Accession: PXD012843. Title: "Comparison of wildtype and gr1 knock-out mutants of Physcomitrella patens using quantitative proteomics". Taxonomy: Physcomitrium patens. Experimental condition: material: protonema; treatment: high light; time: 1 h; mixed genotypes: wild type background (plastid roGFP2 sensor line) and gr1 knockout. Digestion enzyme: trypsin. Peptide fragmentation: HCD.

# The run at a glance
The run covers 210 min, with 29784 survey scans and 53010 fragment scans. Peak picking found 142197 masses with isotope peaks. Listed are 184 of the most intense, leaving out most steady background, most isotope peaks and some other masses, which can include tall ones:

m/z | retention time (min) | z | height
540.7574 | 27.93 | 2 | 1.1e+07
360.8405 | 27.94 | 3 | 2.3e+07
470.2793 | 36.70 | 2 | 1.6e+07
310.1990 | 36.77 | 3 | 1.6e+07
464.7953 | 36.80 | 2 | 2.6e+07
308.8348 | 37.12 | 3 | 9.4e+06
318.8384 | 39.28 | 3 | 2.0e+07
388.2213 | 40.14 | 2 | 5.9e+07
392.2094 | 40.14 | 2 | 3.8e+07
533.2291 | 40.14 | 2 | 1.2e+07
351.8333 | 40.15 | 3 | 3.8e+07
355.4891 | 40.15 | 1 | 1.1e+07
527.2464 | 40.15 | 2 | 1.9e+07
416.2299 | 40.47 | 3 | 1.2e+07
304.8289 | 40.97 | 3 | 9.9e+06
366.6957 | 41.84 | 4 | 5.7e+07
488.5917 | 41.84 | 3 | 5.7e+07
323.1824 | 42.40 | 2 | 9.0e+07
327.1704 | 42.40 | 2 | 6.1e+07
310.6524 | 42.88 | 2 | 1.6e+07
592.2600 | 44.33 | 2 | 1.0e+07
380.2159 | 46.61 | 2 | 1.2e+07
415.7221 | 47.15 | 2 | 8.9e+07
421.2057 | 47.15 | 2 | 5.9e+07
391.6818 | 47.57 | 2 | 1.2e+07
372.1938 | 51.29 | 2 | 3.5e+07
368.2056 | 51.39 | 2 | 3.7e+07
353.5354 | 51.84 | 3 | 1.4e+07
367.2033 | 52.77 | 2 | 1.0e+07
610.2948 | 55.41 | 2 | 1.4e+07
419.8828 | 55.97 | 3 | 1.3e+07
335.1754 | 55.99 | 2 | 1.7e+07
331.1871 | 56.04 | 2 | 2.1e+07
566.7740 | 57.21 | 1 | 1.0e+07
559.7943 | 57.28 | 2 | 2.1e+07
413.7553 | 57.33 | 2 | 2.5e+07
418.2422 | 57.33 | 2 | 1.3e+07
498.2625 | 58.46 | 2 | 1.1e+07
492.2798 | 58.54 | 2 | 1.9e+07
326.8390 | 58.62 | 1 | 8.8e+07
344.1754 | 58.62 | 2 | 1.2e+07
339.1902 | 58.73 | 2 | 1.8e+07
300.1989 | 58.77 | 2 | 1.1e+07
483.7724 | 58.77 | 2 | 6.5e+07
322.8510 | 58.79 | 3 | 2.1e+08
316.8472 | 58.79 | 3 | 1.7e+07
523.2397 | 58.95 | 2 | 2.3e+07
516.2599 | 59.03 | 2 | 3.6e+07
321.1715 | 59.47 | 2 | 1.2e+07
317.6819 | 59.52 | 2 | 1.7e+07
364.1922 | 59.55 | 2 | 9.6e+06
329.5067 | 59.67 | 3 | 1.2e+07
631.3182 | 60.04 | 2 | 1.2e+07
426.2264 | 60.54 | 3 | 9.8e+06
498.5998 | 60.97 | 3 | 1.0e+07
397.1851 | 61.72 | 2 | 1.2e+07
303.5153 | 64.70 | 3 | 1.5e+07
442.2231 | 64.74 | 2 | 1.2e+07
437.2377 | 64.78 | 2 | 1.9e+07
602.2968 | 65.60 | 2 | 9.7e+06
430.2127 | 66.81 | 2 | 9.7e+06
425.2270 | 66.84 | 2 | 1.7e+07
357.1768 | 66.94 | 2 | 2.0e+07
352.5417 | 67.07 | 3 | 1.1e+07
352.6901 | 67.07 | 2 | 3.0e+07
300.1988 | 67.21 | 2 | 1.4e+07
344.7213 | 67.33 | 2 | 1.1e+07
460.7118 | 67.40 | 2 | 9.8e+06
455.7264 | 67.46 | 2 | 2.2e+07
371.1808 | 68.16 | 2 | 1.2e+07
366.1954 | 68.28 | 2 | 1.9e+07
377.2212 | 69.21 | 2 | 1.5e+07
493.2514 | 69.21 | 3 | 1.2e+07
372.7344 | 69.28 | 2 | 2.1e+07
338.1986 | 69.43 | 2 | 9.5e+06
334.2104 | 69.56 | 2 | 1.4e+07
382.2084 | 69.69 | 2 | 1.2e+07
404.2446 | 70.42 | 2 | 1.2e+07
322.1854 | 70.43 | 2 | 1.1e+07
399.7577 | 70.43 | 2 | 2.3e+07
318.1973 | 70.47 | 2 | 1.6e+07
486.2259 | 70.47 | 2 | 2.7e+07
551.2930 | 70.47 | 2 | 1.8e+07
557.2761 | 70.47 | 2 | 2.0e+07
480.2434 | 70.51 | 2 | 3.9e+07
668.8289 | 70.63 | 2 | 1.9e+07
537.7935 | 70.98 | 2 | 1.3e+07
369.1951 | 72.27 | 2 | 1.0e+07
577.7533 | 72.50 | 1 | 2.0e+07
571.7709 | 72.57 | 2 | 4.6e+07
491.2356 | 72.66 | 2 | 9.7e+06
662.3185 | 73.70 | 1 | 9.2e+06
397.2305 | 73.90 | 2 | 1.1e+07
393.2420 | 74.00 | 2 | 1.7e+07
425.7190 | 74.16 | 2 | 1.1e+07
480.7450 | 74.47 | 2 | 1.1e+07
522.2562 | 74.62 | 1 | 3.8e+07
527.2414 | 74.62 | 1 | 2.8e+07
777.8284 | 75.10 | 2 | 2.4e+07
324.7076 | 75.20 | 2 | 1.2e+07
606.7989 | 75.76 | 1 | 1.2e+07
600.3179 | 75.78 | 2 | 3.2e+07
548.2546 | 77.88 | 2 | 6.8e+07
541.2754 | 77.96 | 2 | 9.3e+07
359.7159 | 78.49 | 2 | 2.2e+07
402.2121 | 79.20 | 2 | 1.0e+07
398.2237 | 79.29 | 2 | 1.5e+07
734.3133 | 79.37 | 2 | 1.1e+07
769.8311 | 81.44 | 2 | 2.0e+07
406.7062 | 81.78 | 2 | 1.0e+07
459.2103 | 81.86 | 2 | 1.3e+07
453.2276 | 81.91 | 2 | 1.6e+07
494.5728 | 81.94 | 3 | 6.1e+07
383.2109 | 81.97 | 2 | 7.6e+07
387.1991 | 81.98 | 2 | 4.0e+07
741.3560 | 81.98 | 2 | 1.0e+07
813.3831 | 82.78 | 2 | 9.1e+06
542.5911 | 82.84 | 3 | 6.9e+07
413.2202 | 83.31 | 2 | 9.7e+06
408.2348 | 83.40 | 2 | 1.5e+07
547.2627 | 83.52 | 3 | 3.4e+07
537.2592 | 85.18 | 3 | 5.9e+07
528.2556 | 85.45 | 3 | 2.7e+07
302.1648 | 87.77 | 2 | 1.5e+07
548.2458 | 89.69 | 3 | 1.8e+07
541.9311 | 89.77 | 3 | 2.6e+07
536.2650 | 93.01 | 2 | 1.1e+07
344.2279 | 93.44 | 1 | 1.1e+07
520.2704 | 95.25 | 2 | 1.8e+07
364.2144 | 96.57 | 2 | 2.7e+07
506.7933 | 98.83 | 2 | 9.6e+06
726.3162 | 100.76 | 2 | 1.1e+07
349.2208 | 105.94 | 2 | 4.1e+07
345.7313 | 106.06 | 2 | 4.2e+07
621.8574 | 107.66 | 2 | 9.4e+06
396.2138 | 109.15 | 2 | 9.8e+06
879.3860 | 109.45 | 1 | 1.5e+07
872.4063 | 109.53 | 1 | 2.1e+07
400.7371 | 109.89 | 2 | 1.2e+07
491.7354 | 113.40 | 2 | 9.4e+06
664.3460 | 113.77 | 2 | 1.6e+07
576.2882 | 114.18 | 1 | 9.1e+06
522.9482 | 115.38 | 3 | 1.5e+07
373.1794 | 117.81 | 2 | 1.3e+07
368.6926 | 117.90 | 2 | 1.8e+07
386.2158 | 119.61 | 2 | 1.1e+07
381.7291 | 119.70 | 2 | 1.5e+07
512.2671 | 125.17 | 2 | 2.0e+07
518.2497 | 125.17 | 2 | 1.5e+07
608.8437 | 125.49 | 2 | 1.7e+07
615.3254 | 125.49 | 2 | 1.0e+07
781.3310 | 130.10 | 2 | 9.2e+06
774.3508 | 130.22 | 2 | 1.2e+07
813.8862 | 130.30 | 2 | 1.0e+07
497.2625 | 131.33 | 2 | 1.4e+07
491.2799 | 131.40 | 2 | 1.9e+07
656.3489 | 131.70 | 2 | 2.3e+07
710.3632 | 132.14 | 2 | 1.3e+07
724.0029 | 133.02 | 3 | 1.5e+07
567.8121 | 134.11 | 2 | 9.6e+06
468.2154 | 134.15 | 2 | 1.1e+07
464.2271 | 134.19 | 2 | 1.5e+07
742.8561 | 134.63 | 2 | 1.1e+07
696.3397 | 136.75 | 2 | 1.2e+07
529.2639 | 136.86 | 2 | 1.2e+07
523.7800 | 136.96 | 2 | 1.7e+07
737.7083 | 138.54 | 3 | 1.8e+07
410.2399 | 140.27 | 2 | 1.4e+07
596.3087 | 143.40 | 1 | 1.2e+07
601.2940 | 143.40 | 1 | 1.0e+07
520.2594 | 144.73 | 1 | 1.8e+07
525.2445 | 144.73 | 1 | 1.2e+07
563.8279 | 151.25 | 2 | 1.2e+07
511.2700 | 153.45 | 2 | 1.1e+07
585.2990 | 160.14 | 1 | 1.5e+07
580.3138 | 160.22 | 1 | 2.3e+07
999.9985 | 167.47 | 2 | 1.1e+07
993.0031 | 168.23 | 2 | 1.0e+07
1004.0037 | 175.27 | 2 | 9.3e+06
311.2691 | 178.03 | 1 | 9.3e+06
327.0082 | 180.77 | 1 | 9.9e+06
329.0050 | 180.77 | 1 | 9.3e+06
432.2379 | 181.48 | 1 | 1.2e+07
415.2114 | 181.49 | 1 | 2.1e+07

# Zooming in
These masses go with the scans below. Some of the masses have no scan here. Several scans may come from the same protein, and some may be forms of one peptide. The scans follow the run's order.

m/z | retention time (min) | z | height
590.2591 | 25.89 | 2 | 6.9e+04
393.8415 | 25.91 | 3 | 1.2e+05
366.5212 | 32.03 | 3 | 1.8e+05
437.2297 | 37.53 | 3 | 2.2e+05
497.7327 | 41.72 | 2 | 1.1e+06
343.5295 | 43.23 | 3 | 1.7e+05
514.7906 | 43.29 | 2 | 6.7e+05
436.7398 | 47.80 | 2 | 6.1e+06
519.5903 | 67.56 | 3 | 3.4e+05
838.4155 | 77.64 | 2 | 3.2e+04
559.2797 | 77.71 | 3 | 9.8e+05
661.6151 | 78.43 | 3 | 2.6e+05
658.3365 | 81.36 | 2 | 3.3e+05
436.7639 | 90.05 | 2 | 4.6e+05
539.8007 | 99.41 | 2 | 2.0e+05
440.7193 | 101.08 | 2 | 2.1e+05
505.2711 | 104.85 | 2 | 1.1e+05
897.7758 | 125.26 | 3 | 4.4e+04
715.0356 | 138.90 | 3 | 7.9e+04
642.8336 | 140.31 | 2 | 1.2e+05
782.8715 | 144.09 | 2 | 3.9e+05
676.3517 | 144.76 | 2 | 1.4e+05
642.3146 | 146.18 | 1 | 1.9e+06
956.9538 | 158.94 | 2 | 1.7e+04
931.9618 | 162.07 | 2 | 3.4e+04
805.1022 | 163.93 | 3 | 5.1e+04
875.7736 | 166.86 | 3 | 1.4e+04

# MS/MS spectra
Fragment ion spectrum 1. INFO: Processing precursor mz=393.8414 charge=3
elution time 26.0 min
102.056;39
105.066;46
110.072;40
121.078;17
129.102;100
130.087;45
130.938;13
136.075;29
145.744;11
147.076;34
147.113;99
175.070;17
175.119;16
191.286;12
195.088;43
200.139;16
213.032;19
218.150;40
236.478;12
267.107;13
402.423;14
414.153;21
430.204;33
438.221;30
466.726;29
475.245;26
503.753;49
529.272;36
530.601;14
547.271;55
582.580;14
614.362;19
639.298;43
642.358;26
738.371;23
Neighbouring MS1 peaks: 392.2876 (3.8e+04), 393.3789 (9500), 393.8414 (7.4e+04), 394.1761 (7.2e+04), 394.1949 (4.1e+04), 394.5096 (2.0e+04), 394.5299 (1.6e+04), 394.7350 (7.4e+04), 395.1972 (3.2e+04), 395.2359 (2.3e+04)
Top hit: SC(+57.02)GHVYEEAK (prob. 0.99)
Source protein: Rubredoxin-like domain-containing protein (LOC112292909, A0A2K1L1F8)
Ions assigned: y1-H2O 129.102 | y1 147.113 | y1-NH3 130.087 | y5 639.298 | immonium H 110.072 | y2 218.150 | immonium E 102.056 | y7++ 438.221 | immonium Y 136.075 | y8++ 466.726 | y6 738.371 | y2-H2O 200.139

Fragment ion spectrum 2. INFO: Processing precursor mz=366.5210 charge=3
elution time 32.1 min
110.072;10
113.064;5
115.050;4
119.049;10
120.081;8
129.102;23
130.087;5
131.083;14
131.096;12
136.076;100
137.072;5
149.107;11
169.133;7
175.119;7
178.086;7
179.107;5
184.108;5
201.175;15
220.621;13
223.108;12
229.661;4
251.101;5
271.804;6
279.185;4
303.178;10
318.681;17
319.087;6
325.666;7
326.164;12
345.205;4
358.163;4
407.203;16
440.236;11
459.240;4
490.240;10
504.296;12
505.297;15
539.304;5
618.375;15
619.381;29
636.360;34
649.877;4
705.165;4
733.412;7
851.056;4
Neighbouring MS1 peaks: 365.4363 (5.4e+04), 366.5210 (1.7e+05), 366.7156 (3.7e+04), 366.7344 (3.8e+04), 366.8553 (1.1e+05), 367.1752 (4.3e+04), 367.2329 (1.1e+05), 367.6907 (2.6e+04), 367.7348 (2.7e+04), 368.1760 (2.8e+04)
Top hit: YSNPPVHGAR (prob. 0.99)
Source protein: Aspartate aminotransferase (LOC112289009, A0A2K1L8V8)
Ions assigned: immonium Y 136.076 | y6 636.360 | y6++ 318.681 | y4++ 220.621 | a2 223.108 | y4 440.236 | immonium H 110.072 | y3 303.178 | y7 733.412 | y1 175.119 | y5 539.304 | b2 251.101 | y9-NH3++ 459.240

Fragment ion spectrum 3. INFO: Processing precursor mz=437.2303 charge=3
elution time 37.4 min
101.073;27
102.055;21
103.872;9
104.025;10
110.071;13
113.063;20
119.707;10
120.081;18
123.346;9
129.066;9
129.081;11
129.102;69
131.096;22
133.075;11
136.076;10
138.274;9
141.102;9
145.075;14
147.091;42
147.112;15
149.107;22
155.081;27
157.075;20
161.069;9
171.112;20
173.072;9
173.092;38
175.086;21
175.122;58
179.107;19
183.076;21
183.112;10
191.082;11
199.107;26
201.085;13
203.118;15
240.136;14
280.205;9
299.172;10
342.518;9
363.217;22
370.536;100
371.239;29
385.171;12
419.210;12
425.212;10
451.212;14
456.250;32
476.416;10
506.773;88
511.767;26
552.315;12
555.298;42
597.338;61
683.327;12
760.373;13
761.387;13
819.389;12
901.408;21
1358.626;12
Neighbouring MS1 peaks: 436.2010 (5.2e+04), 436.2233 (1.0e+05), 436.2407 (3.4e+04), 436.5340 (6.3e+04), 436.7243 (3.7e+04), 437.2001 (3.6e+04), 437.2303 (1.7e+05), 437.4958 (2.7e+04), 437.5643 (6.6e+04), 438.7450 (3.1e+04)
Top hit: EAPTGEKPEPVR (prob. 0.99)
Source protein: a variant or close relative of 40S ribosomal protein S15 (LOC112280937, A0A2K1KNJ3)
Ions assigned: y10+++ 370.536 | y9++ 506.773 | y5 597.338 | y1 175.122 | y10++ 555.298 | a2 173.092 | y8++ 456.250 | y3 371.239 | y6++ 363.217 | a1 102.055 | b2-H2O 183.076 | b2 201.085 | PTGE internal 385.171 | y5++ 299.172

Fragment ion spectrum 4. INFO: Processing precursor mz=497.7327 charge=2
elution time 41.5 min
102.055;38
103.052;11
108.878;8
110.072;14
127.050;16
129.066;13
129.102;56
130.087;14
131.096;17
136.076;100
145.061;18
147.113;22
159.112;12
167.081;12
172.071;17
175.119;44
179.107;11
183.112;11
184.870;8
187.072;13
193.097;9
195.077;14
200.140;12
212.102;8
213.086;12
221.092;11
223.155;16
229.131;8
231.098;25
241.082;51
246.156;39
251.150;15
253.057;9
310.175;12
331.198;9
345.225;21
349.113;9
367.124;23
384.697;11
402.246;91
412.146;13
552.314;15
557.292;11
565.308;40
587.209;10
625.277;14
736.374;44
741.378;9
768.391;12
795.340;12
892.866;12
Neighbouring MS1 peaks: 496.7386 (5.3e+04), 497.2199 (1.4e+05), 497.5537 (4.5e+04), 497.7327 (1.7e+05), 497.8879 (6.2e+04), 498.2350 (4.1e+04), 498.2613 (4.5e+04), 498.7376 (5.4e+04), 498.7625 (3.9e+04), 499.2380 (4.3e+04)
Top hit: EEGNYGVAR (prob. 0.99)
Source protein: Uncharacterized protein (LOC112293687, A9RL45)
Ions assigned: immonium Y 136.076 | y4 402.246 | b2-H2O 241.082 | y1 175.119 | y7 736.374 | y5 565.308 | y2 246.156 | a1 102.055 | a2 231.098 | y3 345.225 | GN internal 172.071 | EG internal 187.072 | b4-H2O 412.146 | YG internal 221.092 | YG-CO internal 193.097 | y2-NH3 229.131

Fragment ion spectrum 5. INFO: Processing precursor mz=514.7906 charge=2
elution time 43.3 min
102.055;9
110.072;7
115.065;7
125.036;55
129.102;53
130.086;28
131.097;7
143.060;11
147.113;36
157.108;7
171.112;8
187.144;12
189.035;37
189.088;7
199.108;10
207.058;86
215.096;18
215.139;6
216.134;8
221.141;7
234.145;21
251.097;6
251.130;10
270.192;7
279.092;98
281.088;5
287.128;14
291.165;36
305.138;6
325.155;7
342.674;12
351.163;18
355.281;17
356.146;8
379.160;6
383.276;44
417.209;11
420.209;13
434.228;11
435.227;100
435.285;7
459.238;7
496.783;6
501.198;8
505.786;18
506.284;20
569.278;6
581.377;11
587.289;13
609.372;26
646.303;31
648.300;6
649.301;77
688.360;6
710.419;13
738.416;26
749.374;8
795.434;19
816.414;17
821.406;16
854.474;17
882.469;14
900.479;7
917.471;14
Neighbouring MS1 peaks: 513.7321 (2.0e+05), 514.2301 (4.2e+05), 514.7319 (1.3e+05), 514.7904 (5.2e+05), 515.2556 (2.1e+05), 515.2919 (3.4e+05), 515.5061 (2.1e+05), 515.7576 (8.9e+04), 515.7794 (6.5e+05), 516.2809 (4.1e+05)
Top hit: RLIPEEGSK (prob. 0.99)
Source protein: Lipoxygenase (LOC112292633, A9U1H4)
Ions assigned: y1-H2O 129.102 | b3 383.276 | y3 291.165 | y1 147.113 | y6 646.303 | y1-NH3 130.086 | b6 738.416 | b5 609.372 | y2 234.145 | prec-H2O++ 13C 506.284 | b7 795.434 | prec-H2O++ 505.786 | a8 854.474 | a3 355.281 | b8 882.469 | y4 420.209 | a6 710.419 | a5 581.377 | immonium E 102.055 | y2-H2O 216.134 | PEE internal 356.146 | b2 270.192

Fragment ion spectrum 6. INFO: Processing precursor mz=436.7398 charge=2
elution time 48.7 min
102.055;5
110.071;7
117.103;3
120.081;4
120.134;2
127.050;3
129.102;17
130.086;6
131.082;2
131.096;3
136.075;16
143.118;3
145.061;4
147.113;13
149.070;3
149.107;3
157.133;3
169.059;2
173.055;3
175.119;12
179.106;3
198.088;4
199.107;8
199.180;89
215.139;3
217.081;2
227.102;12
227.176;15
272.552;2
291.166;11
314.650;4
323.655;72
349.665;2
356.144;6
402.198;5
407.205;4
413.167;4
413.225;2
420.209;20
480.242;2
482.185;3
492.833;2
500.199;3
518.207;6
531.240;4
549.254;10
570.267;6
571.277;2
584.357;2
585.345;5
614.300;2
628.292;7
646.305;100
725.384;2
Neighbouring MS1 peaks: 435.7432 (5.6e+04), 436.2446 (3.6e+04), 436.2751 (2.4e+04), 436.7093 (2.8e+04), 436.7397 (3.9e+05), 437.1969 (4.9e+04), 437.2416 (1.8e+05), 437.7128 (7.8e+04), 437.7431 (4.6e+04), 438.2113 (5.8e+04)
Against scan 5, this peptide measures about 156.10 Da lighter. Shared peaks include that scan's y1, y3, y4 and y6. Moved by the same mass: scan 5's b3 to 227.176 (b2 here).
Top hit: LIPEEGSK (prob. 0.99)
Source protein: Lipoxygenase (LOC112292633, A9U1H4)
Ions assigned: y6 646.305 | a2 199.180 | y6++ 323.655 | y4 420.209 | y1-H2O 129.102 | b2 227.176 | y1 147.113 | PE internal 227.102 | y3 291.166 | y5 549.254 | PE-CO internal 199.107 | y6-H2O 628.292 | y1-NH3 130.086 | PEE internal 356.144 | y4-H2O 402.198 | immonium E 102.055 | PEEG internal 413.167 | GS internal 145.061 | y5-H2O 531.240 | y6-H2O++ 314.650 | PEEGS internal 500.199 | GS-H2O internal 127.050

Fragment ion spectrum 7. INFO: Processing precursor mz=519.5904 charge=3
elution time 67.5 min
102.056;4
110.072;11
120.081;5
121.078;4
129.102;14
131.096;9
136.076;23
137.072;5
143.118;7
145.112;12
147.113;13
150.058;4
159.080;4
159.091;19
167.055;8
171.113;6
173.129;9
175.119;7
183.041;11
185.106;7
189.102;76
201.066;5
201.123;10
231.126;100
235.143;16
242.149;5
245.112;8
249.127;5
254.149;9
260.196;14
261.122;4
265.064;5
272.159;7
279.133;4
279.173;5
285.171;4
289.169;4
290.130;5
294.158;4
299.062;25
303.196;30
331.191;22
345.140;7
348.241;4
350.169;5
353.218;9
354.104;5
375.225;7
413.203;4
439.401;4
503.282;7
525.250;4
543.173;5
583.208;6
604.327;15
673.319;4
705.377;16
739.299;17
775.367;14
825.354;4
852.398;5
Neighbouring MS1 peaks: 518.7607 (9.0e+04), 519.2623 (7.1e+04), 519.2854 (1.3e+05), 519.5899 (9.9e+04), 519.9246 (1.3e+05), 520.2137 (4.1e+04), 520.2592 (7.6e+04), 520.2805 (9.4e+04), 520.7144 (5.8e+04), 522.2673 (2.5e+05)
Top hit: GVHNDTDLTTQDLK (prob. 0.99)
Source protein: pyruvate, phosphate dikinase (LOC112282274, A0A2K1KKP9)
Ions assigned: b7 739.299 | y6 705.377 | y5 604.327 | y2 260.196 | a2 129.102 | y1 147.113 | immonium H 110.072 | y4 503.282 | y3 375.225 | b8 852.398 | b3 294.158

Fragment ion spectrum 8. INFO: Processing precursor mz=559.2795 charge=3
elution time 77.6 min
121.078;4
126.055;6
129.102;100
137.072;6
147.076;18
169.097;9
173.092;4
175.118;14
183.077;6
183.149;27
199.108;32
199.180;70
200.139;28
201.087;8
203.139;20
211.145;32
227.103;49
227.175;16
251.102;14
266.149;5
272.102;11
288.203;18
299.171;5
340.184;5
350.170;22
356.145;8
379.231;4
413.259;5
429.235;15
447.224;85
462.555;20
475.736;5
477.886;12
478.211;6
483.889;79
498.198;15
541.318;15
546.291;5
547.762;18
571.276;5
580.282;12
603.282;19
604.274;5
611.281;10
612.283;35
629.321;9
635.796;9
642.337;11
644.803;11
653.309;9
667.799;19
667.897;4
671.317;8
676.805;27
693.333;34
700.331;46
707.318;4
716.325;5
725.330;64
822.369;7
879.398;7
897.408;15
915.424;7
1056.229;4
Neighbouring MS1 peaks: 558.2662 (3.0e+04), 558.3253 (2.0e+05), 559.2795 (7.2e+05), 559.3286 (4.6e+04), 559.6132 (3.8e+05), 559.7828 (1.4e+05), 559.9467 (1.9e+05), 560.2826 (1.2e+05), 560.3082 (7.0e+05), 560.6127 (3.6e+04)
Top hit: LIPEEGSKEM(+15.99)EELR (prob. 0.99)
Source protein: Lipoxygenase (LOC112292633, A9U1H4)
Ions assigned: y12+++ 483.889 | a2 199.180 | y12++ 725.330 | y10++ 612.283 | y5 693.333 | y11++ 676.805 | y11-H2O++ 667.799 | y10-H2O++ 603.282 | y2 288.203 | y9++ 547.762 | b2 227.175 | y1 175.118 | y10-CH4SO++ 580.282 | y11-CH4SO++ 644.803 | PEE internal 356.145 | y6 822.369 | y4 546.291 | y12-H2O++ 716.325 | y7++ 475.736

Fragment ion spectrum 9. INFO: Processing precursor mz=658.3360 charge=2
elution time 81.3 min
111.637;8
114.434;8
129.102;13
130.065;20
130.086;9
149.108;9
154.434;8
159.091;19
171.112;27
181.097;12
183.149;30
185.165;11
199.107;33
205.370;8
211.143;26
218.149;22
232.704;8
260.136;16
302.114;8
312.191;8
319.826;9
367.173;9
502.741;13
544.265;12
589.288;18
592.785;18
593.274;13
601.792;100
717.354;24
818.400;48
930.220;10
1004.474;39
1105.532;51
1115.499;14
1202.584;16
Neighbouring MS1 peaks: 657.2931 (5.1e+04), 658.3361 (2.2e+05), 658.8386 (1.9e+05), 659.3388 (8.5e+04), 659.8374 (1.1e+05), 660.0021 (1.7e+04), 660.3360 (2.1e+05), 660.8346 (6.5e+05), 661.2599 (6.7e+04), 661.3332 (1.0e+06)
Top hit: IPTWTQNEQAK (prob. 0.99)
Source protein: Lipoxygenase (LOC112292633, A9U1H4)
Ions assigned: y10++ 601.792 | y9 1105.532 | y7 818.400 | y8 1004.474 | PT internal 199.107 | a2 183.149 | PT-CO internal 171.112 | b2 211.143 | y6 717.354 | y2 218.149 | immonium W 159.091 | y10-H2O++ 592.785 | y5 589.288 | y10 1202.584 | y8++ 502.741 | y1-H2O 129.102 | y10-NH3++ 593.274 | PT-H2O internal 181.097 | y9-H2O++ 544.265 | y1-NH3 130.086 | b3 312.191

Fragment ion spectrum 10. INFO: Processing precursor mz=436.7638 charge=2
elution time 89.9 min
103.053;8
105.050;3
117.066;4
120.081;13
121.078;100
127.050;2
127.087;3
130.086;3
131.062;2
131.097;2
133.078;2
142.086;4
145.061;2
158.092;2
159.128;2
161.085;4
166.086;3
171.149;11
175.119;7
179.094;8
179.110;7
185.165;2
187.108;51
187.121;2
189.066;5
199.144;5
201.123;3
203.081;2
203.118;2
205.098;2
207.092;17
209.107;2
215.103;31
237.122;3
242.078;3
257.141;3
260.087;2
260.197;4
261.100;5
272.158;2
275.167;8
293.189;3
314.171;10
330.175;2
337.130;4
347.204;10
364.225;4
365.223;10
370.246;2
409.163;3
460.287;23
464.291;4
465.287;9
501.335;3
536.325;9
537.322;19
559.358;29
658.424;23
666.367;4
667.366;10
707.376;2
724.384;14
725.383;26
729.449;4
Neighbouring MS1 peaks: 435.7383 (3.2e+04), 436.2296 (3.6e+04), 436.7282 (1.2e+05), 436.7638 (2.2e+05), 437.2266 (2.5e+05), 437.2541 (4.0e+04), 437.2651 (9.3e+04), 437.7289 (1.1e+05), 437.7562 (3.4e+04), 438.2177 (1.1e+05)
Top hit: DVVVIATR (prob. 0.98)
Source protein: 40S ribosomal protein S7 (LOC112273574, A9T1N9)
Ions assigned: a2 187.108 | b2 215.103 | y5 559.358 | y4 460.287 | y6 658.424 | y3 347.204 | b3 314.171 | y1 175.119 | y7-H2O++ 370.246 | y1-NH3 158.092 | y3-NH3 330.175

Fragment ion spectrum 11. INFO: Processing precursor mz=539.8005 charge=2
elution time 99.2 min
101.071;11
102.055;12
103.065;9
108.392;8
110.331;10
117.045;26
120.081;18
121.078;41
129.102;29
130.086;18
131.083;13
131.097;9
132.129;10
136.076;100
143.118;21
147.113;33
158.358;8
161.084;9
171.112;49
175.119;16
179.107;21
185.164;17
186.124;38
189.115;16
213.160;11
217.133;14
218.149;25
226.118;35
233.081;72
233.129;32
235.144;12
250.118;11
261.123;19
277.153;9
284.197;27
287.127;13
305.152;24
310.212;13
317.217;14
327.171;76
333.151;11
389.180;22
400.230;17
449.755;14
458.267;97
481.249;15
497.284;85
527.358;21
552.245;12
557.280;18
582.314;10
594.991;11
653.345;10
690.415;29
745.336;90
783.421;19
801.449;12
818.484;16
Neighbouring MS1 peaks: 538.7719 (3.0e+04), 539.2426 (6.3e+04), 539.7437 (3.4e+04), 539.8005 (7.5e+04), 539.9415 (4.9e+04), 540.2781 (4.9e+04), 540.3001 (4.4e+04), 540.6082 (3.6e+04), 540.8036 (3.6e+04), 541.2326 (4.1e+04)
Top hit: YPQYPIVAK (prob. 0.99)
Source protein: NAD-dependent epimerase/dehydratase domain-containing protein (LOC112284752, A9SGB7)
Ions assigned: immonium Y 136.076 | y8++ 458.267 | y1 147.113 | a2 233.129 | y1-H2O 129.102 | y6 690.415 | IVA internal 284.197 | y2 218.149 | b3 389.180 | y5 527.358 | b2 261.123 | y1-NH3 130.086 | y7 818.484 | y3 317.217 | y8-NH3++ 449.755 | PIV internal 310.212 | b4 552.245 | y7-NH3 801.449 | immonium Q 101.071

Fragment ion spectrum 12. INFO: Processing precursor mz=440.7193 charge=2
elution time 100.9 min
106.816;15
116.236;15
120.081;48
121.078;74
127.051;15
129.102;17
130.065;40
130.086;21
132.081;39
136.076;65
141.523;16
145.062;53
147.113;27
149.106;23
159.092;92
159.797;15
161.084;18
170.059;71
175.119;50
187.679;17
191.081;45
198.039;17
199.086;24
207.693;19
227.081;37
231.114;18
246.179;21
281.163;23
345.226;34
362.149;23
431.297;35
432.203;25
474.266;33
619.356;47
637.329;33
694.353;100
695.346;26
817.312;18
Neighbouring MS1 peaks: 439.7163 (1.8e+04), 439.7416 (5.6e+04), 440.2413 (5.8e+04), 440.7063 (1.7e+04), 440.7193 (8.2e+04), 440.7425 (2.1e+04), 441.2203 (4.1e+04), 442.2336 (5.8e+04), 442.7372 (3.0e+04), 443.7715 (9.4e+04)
Top hit: WGYEGLR (prob. 0.98)
Source protein: Sucrose-phosphate synthase (LOC112286574, A0A7I4FW93)
Ions assigned: y6 694.353 | immonium W 159.092 | immonium Y 136.076 | y1 175.119 | y3 345.226 | y5 637.329 | y4 474.266 | prec-NH3++ 432.203

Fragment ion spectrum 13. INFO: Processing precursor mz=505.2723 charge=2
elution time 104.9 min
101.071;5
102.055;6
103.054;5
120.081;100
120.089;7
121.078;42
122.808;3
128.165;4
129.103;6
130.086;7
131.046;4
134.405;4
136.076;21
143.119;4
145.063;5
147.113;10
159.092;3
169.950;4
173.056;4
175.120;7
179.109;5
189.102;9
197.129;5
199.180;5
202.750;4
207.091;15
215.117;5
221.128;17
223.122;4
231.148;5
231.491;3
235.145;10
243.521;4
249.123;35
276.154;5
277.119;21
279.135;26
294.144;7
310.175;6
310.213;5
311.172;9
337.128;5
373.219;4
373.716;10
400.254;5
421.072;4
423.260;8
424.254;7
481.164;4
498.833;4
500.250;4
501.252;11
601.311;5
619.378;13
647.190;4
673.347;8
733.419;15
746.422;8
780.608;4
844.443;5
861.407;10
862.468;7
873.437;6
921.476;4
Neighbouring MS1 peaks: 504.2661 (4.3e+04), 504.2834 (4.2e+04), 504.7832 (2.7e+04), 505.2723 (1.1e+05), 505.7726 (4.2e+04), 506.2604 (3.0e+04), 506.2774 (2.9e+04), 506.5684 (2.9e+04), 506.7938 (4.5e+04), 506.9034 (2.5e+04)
Top hit: FENPVLYK (prob. 0.99)
Source protein: pyruvate, phosphate dikinase (LOC112282274, A0A2K1KKP9)
Ions assigned: immonium F 120.081 | a2 249.123 | immonium Y 136.076 | b2 277.119 | y6 733.419 | y5 619.378 | y1 147.113 | NPV internal 311.172 | y3 423.260 | NPVL internal 424.254 | y1-NH3 130.086 | y7 862.468 | immonium E 102.055 | y1-H2O 129.103 | y2 310.175 | y7-H2O 844.443 | PV internal 197.129 | PVL internal 310.213

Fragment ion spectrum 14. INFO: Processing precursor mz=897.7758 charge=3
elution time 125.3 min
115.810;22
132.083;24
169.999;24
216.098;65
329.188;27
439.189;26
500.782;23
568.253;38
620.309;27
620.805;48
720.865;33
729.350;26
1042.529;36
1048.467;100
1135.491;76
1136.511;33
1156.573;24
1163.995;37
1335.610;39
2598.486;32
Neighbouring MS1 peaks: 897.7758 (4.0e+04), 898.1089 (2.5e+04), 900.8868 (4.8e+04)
Top hit: TNLVGHTGYVNTVTVSPDGSLC(+57.02)ASGGK (prob. 0.90)
Source protein: Uncharacterized protein (LOC112293687, A9RL45)
Ions assigned: y11 1048.467 | y12 1135.491 | b2 216.098 | b12-NH3++ 620.805 | y14 1335.610 | y12++ 568.253 | b10 1042.529 | b14-NH3++ 720.865 | b12-H2O++ 620.309 | b3 329.188 | b11 1156.573

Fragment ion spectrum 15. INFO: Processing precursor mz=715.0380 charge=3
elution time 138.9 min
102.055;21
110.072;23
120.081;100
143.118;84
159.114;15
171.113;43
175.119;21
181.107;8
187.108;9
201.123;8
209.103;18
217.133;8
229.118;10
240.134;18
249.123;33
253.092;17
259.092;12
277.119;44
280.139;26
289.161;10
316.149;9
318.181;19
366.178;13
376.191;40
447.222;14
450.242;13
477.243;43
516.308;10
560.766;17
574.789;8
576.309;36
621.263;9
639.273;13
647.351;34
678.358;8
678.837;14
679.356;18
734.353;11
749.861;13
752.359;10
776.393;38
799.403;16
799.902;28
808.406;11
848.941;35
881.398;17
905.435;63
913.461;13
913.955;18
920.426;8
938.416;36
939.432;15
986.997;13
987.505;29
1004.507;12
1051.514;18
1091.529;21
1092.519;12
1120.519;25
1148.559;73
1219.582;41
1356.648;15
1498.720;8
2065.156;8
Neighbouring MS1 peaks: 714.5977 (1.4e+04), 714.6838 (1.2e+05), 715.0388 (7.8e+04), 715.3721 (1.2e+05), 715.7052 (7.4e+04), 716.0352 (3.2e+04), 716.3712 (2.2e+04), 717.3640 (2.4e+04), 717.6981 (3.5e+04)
Top hit: AVFEVVAAHAPNEEYIVER (prob. 0.99)
Source protein: Lipoxygenase (LOC112292633, A9U1H4)
Ions assigned: immonium F 120.081 | a2 143.118 | y9 1148.559 | FE internal 277.119 | b2 171.113 | y10 1219.582 | y15++ 848.941 | FE-CO internal 249.123 | y17++ 13C 987.505 | y14++ 13C 799.902 | AAH internal 280.139 | immonium H 110.072 | y1 175.119 | immonium E 102.055 | b3 318.181 | y16++ 13C 913.955 | AH internal 209.103 | y8 1051.514 | y14++ 799.403 | y11 1356.648 | b4 447.222 | y11++ 678.837 | y16++ 913.461 | y17++ 986.997 | y13++ 749.861 | EE internal 259.092 | y6 808.406 | EV internal 229.118 | y4 516.308 | y9++ 574.789 | y13 1498.720 | AH-CO internal 181.107 | y7-NH3 920.426 | EV-CO internal 201.123

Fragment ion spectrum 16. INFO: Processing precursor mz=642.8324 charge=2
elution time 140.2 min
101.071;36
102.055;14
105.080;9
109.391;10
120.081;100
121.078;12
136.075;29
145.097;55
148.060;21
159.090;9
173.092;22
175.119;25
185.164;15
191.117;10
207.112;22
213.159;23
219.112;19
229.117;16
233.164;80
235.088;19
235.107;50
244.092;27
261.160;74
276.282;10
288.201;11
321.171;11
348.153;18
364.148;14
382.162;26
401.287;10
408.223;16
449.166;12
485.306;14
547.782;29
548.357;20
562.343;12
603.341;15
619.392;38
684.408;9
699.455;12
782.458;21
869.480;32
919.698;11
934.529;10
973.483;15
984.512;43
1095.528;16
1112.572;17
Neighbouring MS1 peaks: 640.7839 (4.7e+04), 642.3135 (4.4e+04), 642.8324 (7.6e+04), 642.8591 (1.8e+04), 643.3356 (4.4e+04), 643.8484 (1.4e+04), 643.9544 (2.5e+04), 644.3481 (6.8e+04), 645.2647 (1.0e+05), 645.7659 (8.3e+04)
Top hit: TAQDSYAFLLR (prob. 0.99)
Source protein: Carboxypeptidase (LOC112282704, A0A2K1L6H2)
Ions assigned: immonium F 120.081 | FL-CO internal 233.164 | FL internal 261.160 | a2 145.097 | YA internal 235.107 | y8 984.512 | y5 619.392 | immonium Q 101.071 | y7 869.480 | immonium Y 136.075 | y9-H2O++ 547.782 | QD internal 244.092 | y1 175.119 | YA-CO internal 207.112 | b2 173.092 | y6 782.458 | y4 548.357 | AF internal 219.112 | y9 1112.572 | y2 288.201 | y3 401.287 | AF-CO internal 191.117

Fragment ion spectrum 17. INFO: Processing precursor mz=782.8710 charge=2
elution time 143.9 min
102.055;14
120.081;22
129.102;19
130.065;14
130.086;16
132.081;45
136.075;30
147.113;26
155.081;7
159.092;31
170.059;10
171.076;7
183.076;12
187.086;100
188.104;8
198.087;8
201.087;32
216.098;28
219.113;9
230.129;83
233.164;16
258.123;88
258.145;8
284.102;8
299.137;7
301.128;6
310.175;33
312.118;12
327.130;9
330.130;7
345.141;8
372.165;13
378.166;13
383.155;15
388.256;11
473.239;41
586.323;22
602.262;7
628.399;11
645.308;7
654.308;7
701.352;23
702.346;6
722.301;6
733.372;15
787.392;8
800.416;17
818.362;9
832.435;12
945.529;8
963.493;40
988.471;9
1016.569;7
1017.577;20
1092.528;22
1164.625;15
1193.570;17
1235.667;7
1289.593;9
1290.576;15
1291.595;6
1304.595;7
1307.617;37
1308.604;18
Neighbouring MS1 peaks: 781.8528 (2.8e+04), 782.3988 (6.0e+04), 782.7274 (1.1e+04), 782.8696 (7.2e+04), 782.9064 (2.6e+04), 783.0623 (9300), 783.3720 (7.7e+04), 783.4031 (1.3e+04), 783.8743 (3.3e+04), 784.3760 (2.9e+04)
Top hit: AWNTEYVDIYYK (prob. 0.99)
Source protein: Lipoxygenase (LOC112292633, A9U1H4)
Ions assigned: b2 258.123 | a2 230.129 | y3 473.239 | y7 963.493 | y10 1307.617 | y2 310.175 | immonium W 159.092 | immonium Y 136.075 | NT internal 216.098 | y1 147.113 | y5 701.352 | y4 586.323 | y8 1092.528 | y1-H2O 129.102 | y9 1193.570 | y6 800.416 | y1-NH3 130.086 | y10-NH3 1290.576 | immonium E 102.055 | YVD internal 378.166 | b3 372.165 | y10-H2O 1289.593 | NTE-H2O internal 327.130 | NT-CO internal 188.104 | NT-H2O internal 198.087 | NTE internal 345.141 | y10-H2O++ 645.308 | b5 602.262 | y10++ 654.308 | WN internal 301.128

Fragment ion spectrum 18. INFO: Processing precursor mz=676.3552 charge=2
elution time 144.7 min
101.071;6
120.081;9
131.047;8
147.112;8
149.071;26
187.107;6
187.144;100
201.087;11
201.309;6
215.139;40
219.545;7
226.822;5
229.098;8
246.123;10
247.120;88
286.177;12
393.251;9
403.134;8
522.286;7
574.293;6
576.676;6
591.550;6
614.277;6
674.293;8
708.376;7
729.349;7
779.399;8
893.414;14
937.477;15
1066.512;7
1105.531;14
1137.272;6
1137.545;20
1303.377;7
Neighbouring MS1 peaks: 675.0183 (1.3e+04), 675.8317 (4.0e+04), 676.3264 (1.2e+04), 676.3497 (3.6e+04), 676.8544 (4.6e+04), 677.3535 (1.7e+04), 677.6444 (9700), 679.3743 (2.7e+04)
Top hit: TLAESAAWEFVK (prob. 0.90)
Source protein: NAD-dependent epimerase/dehydratase domain-containing protein (LOC112284752, A9SGB7)
Ions assigned: a2 187.144 | b2 215.139 | y10 1137.545 | y8 937.477 | b3 286.177 | AE internal 201.087 | immonium F 120.081 | y3 393.251 | y1 147.112 | y6 779.399 | y5 708.376 | y4 522.286 | y9 1066.512

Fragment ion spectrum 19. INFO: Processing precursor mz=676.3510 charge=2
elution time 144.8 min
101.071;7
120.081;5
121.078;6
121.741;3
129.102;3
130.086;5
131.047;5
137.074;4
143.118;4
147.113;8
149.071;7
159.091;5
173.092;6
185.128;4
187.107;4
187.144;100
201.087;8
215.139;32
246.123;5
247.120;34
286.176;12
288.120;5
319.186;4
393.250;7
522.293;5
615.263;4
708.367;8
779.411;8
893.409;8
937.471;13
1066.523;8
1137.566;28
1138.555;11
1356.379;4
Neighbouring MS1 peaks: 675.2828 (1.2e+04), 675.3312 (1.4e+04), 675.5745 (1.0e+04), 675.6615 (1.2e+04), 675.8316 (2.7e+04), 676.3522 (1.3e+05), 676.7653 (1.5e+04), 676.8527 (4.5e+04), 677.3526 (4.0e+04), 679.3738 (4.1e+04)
Same precursor as scan 18 and at about the same time. Shared peaks include scan 18's y1, y3, y4, y5, y6, y8, y9 and y10.
Top hit: TLAESAAWEFVK (prob. 0.99)
Source protein: NAD-dependent epimerase/dehydratase domain-containing protein (LOC112284752, A9SGB7)
Ions assigned: a2 187.144 | b2 215.139 | y10 1137.566 | y8 937.471 | b3 286.176 | y1 147.113 | y9 1066.523 | y6 779.411 | AE internal 201.087 | y5 708.367 | y3 393.250 | AE-CO internal 173.092 | y4 522.293 | immonium F 120.081 | AES internal 288.120 | y1-NH3 130.086 | immonium W 159.091 | LA internal 185.128 | y1-H2O 129.102

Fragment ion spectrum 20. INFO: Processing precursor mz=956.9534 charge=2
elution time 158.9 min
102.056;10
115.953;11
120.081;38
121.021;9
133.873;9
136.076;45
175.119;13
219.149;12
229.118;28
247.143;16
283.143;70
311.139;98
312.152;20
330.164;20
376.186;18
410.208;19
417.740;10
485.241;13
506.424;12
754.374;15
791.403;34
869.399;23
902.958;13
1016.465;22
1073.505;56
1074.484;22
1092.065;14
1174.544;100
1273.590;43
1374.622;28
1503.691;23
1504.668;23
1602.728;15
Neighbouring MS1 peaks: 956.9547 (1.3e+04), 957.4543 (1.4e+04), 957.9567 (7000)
Top hit: YFVETVTGFDESSLYR (prob. 0.99)
Source protein: Sucrose-phosphate synthase (LOC112286574, A0A7I4FW93)
Ions assigned: y10 1174.544 | b2 311.139 | a2 283.143 | y9 1073.505 | immonium Y 136.076 | y11 1273.590 | immonium F 120.081 | VE internal 229.118 | y7 869.399 | y13 1503.691 | y8 1016.465 | VET internal 330.164 | b3 410.208 | FVE internal 376.186 | FV internal 247.143 | y6 754.374 | y1 175.119 | FV-CO internal 219.149 | immonium E 102.056

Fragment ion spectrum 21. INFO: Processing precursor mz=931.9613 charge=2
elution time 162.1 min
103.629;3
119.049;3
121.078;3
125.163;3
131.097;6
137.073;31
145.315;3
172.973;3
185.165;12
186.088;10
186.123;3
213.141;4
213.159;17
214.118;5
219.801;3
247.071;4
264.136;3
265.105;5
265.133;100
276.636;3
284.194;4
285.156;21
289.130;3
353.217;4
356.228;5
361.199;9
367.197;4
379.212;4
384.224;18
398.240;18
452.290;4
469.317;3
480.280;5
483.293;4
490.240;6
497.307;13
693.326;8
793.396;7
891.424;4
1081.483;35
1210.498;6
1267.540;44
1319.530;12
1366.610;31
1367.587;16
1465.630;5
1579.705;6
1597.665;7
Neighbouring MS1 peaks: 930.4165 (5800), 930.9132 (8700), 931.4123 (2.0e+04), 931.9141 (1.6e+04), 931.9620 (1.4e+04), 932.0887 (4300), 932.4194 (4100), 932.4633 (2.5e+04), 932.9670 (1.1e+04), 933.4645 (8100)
Top hit: IVANVVGEPTMFDEWR (prob. 0.99)
Source protein: Aspartate aminotransferase (LOC112289009, A0A2K1L8V8)
Ions assigned: y10 1267.540 | y8 1081.483 | y11 1366.610 | VAN internal 285.156 | b4 398.240 | VANV internal 384.224 | b2 213.159 | b5 497.307 | a2 185.165 | y2 361.199 | y9 1210.498 | y3 490.240 | y13 1579.705 | b5-NH3 480.280 | b3 284.194

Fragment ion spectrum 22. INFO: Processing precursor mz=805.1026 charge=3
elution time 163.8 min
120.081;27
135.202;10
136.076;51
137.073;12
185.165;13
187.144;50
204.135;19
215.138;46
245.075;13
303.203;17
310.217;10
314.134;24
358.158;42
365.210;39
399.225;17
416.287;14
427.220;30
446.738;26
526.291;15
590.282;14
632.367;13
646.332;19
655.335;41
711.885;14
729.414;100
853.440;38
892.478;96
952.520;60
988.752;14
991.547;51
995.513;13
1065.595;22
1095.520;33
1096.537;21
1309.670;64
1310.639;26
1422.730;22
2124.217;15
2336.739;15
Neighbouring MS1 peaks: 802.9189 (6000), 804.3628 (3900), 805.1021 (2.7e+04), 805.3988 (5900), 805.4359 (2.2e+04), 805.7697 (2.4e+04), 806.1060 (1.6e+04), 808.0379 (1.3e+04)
Top hit: TLTTVHEAVLEDLVYPSEIVGK (prob. 0.99)
Source protein: 40S ribosomal protein S7 (LOC112273574, A9T1N9)
Ions assigned: y7 729.414 | y8 892.478 | b12 1309.670 | b9 952.520 | immonium Y 136.076 | y9 991.547 | a2 187.144 | b2 215.138 | LED internal 358.158 | b12++ 655.335 | y7++ 365.210 | b8 853.440 | b8++ 427.220 | y8++ 446.738 | PSE internal 314.134 | b13 1422.730 | b10 1065.595 | b12-H2O++ 646.332 | y2 204.135 | y3 303.203 | b4-H2O 399.225 | PSEIV internal 526.291 | b13++ 711.885 | y4 416.287 | ED internal 245.075 | y6 632.367

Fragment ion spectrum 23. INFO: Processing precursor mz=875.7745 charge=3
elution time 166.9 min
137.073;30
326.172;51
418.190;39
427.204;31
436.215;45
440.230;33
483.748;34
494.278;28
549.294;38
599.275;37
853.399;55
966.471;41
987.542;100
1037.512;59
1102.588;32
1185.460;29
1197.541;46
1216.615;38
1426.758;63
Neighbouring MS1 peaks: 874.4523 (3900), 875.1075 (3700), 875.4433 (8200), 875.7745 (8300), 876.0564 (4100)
Top hit: GHSNWVTAIAC(+57.02)PLDNPDLILSSSR at M+2 (prob. 0.90)
Source protein: a variant or close relative of Uncharacterized protein (LOC112293687, A9RL45)
Ions assigned: y9 987.542 | y13 1426.758 | b10 1037.512 | b8 853.399 | PLD internal 326.172 | b11 1197.541 | y4 436.215 | b9 966.471 | b8-H2O++ 418.190 | y11 1216.615 | y5 549.294 | b11++ 599.275 | b9++ 483.748 | b8++ 427.204 | y9++ 494.278

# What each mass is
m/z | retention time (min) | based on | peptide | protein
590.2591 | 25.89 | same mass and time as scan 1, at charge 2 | SC(+57.02)GHVYEEAK | Rubredoxin-like domain-containing protein (A0A2K1L1F8)
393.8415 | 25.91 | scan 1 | SC(+57.02)GHVYEEAK | Rubredoxin-like domain-containing protein (A0A2K1L1F8)
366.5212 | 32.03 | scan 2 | YSNPPVHGAR | Aspartate aminotransferase (A0A2K1L8V8)
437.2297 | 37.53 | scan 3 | EAPTGEKPEPVR | a variant or close relative of 40S ribosomal protein S15 (A0A2K1KNJ3)
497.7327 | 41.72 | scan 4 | EEGNYGVAR | Uncharacterized protein (A9RL45)
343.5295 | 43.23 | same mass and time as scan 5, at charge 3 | RLIPEEGSK | Lipoxygenase (A9U1H4)
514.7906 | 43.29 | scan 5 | RLIPEEGSK | Lipoxygenase (A9U1H4)
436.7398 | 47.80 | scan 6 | LIPEEGSK | Lipoxygenase (A9U1H4)
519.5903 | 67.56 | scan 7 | GVHNDTDLTTQDLK | pyruvate, phosphate dikinase (A0A2K1KKP9)
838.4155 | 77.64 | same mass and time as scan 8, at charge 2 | LIPEEGSKEM(+15.99)EELR | Lipoxygenase (A9U1H4)
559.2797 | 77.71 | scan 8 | LIPEEGSKEM(+15.99)EELR | Lipoxygenase (A9U1H4)
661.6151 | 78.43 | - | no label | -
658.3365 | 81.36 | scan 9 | IPTWTQNEQAK | Lipoxygenase (A9U1H4)
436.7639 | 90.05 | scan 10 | DVVVIATR | 40S ribosomal protein S7 (A9T1N9)
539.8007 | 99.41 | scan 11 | YPQYPIVAK | NAD-dependent epimerase/dehydratase domain-containing protein (A9SGB7)
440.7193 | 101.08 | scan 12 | WGYEGLR | Sucrose-phosphate synthase (A0A7I4FW93)
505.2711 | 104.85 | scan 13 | FENPVLYK | pyruvate, phosphate dikinase (A0A2K1KKP9)
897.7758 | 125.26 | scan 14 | TNLVGHTGYVNTVTVSPDGSLC(+57.02)ASGGK | Uncharacterized protein (A9RL45)
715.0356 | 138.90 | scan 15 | AVFEVVAAHAPNEEYIVER | Lipoxygenase (A9U1H4)
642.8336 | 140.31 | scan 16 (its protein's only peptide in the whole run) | TAQDSYAFLLR | Carboxypeptidase (A0A2K1L6H2) (rests on one peptide)
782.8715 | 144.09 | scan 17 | AWNTEYVDIYYK | Lipoxygenase (A9U1H4)
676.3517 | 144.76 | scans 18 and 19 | TLAESAAWEFVK | NAD-dependent epimerase/dehydratase domain-containing protein (A9SGB7)
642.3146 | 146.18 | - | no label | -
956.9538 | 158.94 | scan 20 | YFVETVTGFDESSLYR | Sucrose-phosphate synthase (A0A7I4FW93)
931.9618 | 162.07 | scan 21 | IVANVVGEPTMFDEWR | Aspartate aminotransferase (A0A2K1L8V8)
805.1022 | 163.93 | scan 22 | TLTTVHEAVLEDLVYPSEIVGK | 40S ribosomal protein S7 (A9T1N9)
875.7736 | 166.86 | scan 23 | GHSNWVTAIAC(+57.02)PLDNPDLILSSSR at M+2 | a variant or close relative of Uncharacterized protein (A9RL45)

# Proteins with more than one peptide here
- Scans 2 and 21: 2 peptides of Aspartate aminotransferase (LOC112289009, A0A2K1L8V8). These scans cover residues 347-372 of its 465 residues.
- Scans 4, 14 and 23: 3 peptides of Uncharacterized protein (LOC112293687, A9RL45) or of its close relatives.
- Scans 5, 6, 8, 9, 15 and 17: 6 peptides of Lipoxygenase (LOC112292633, A9U1H4). These scans cover residues 708-719, 798-812 and 834-863 of its 922 residues.
- Scans 7 and 13: 2 peptides of pyruvate, phosphate dikinase (LOC112282274, A0A2K1KKP9). These scans cover residues 262-275 and 478-485 of its 972 residues.
- Scans 10 and 22: 2 peptides of 40S ribosomal protein S7 (LOC112273574, A9T1N9). These scans cover residues 93-100 and 119-140 of its 195 residues.
- Scans 11, 18 and 19: 2 peptides of NAD-dependent epimerase/dehydratase domain-containing protein (LOC112284752, A9SGB7). These scans cover residues 162-173 and 264-272 of its 318 residues.
- Scans 12 and 20: 2 peptides of Sucrose-phosphate synthase (LOC112286574, A0A7I4FW93). These scans cover residues 40-55 and 925-931 of its 1102 residues.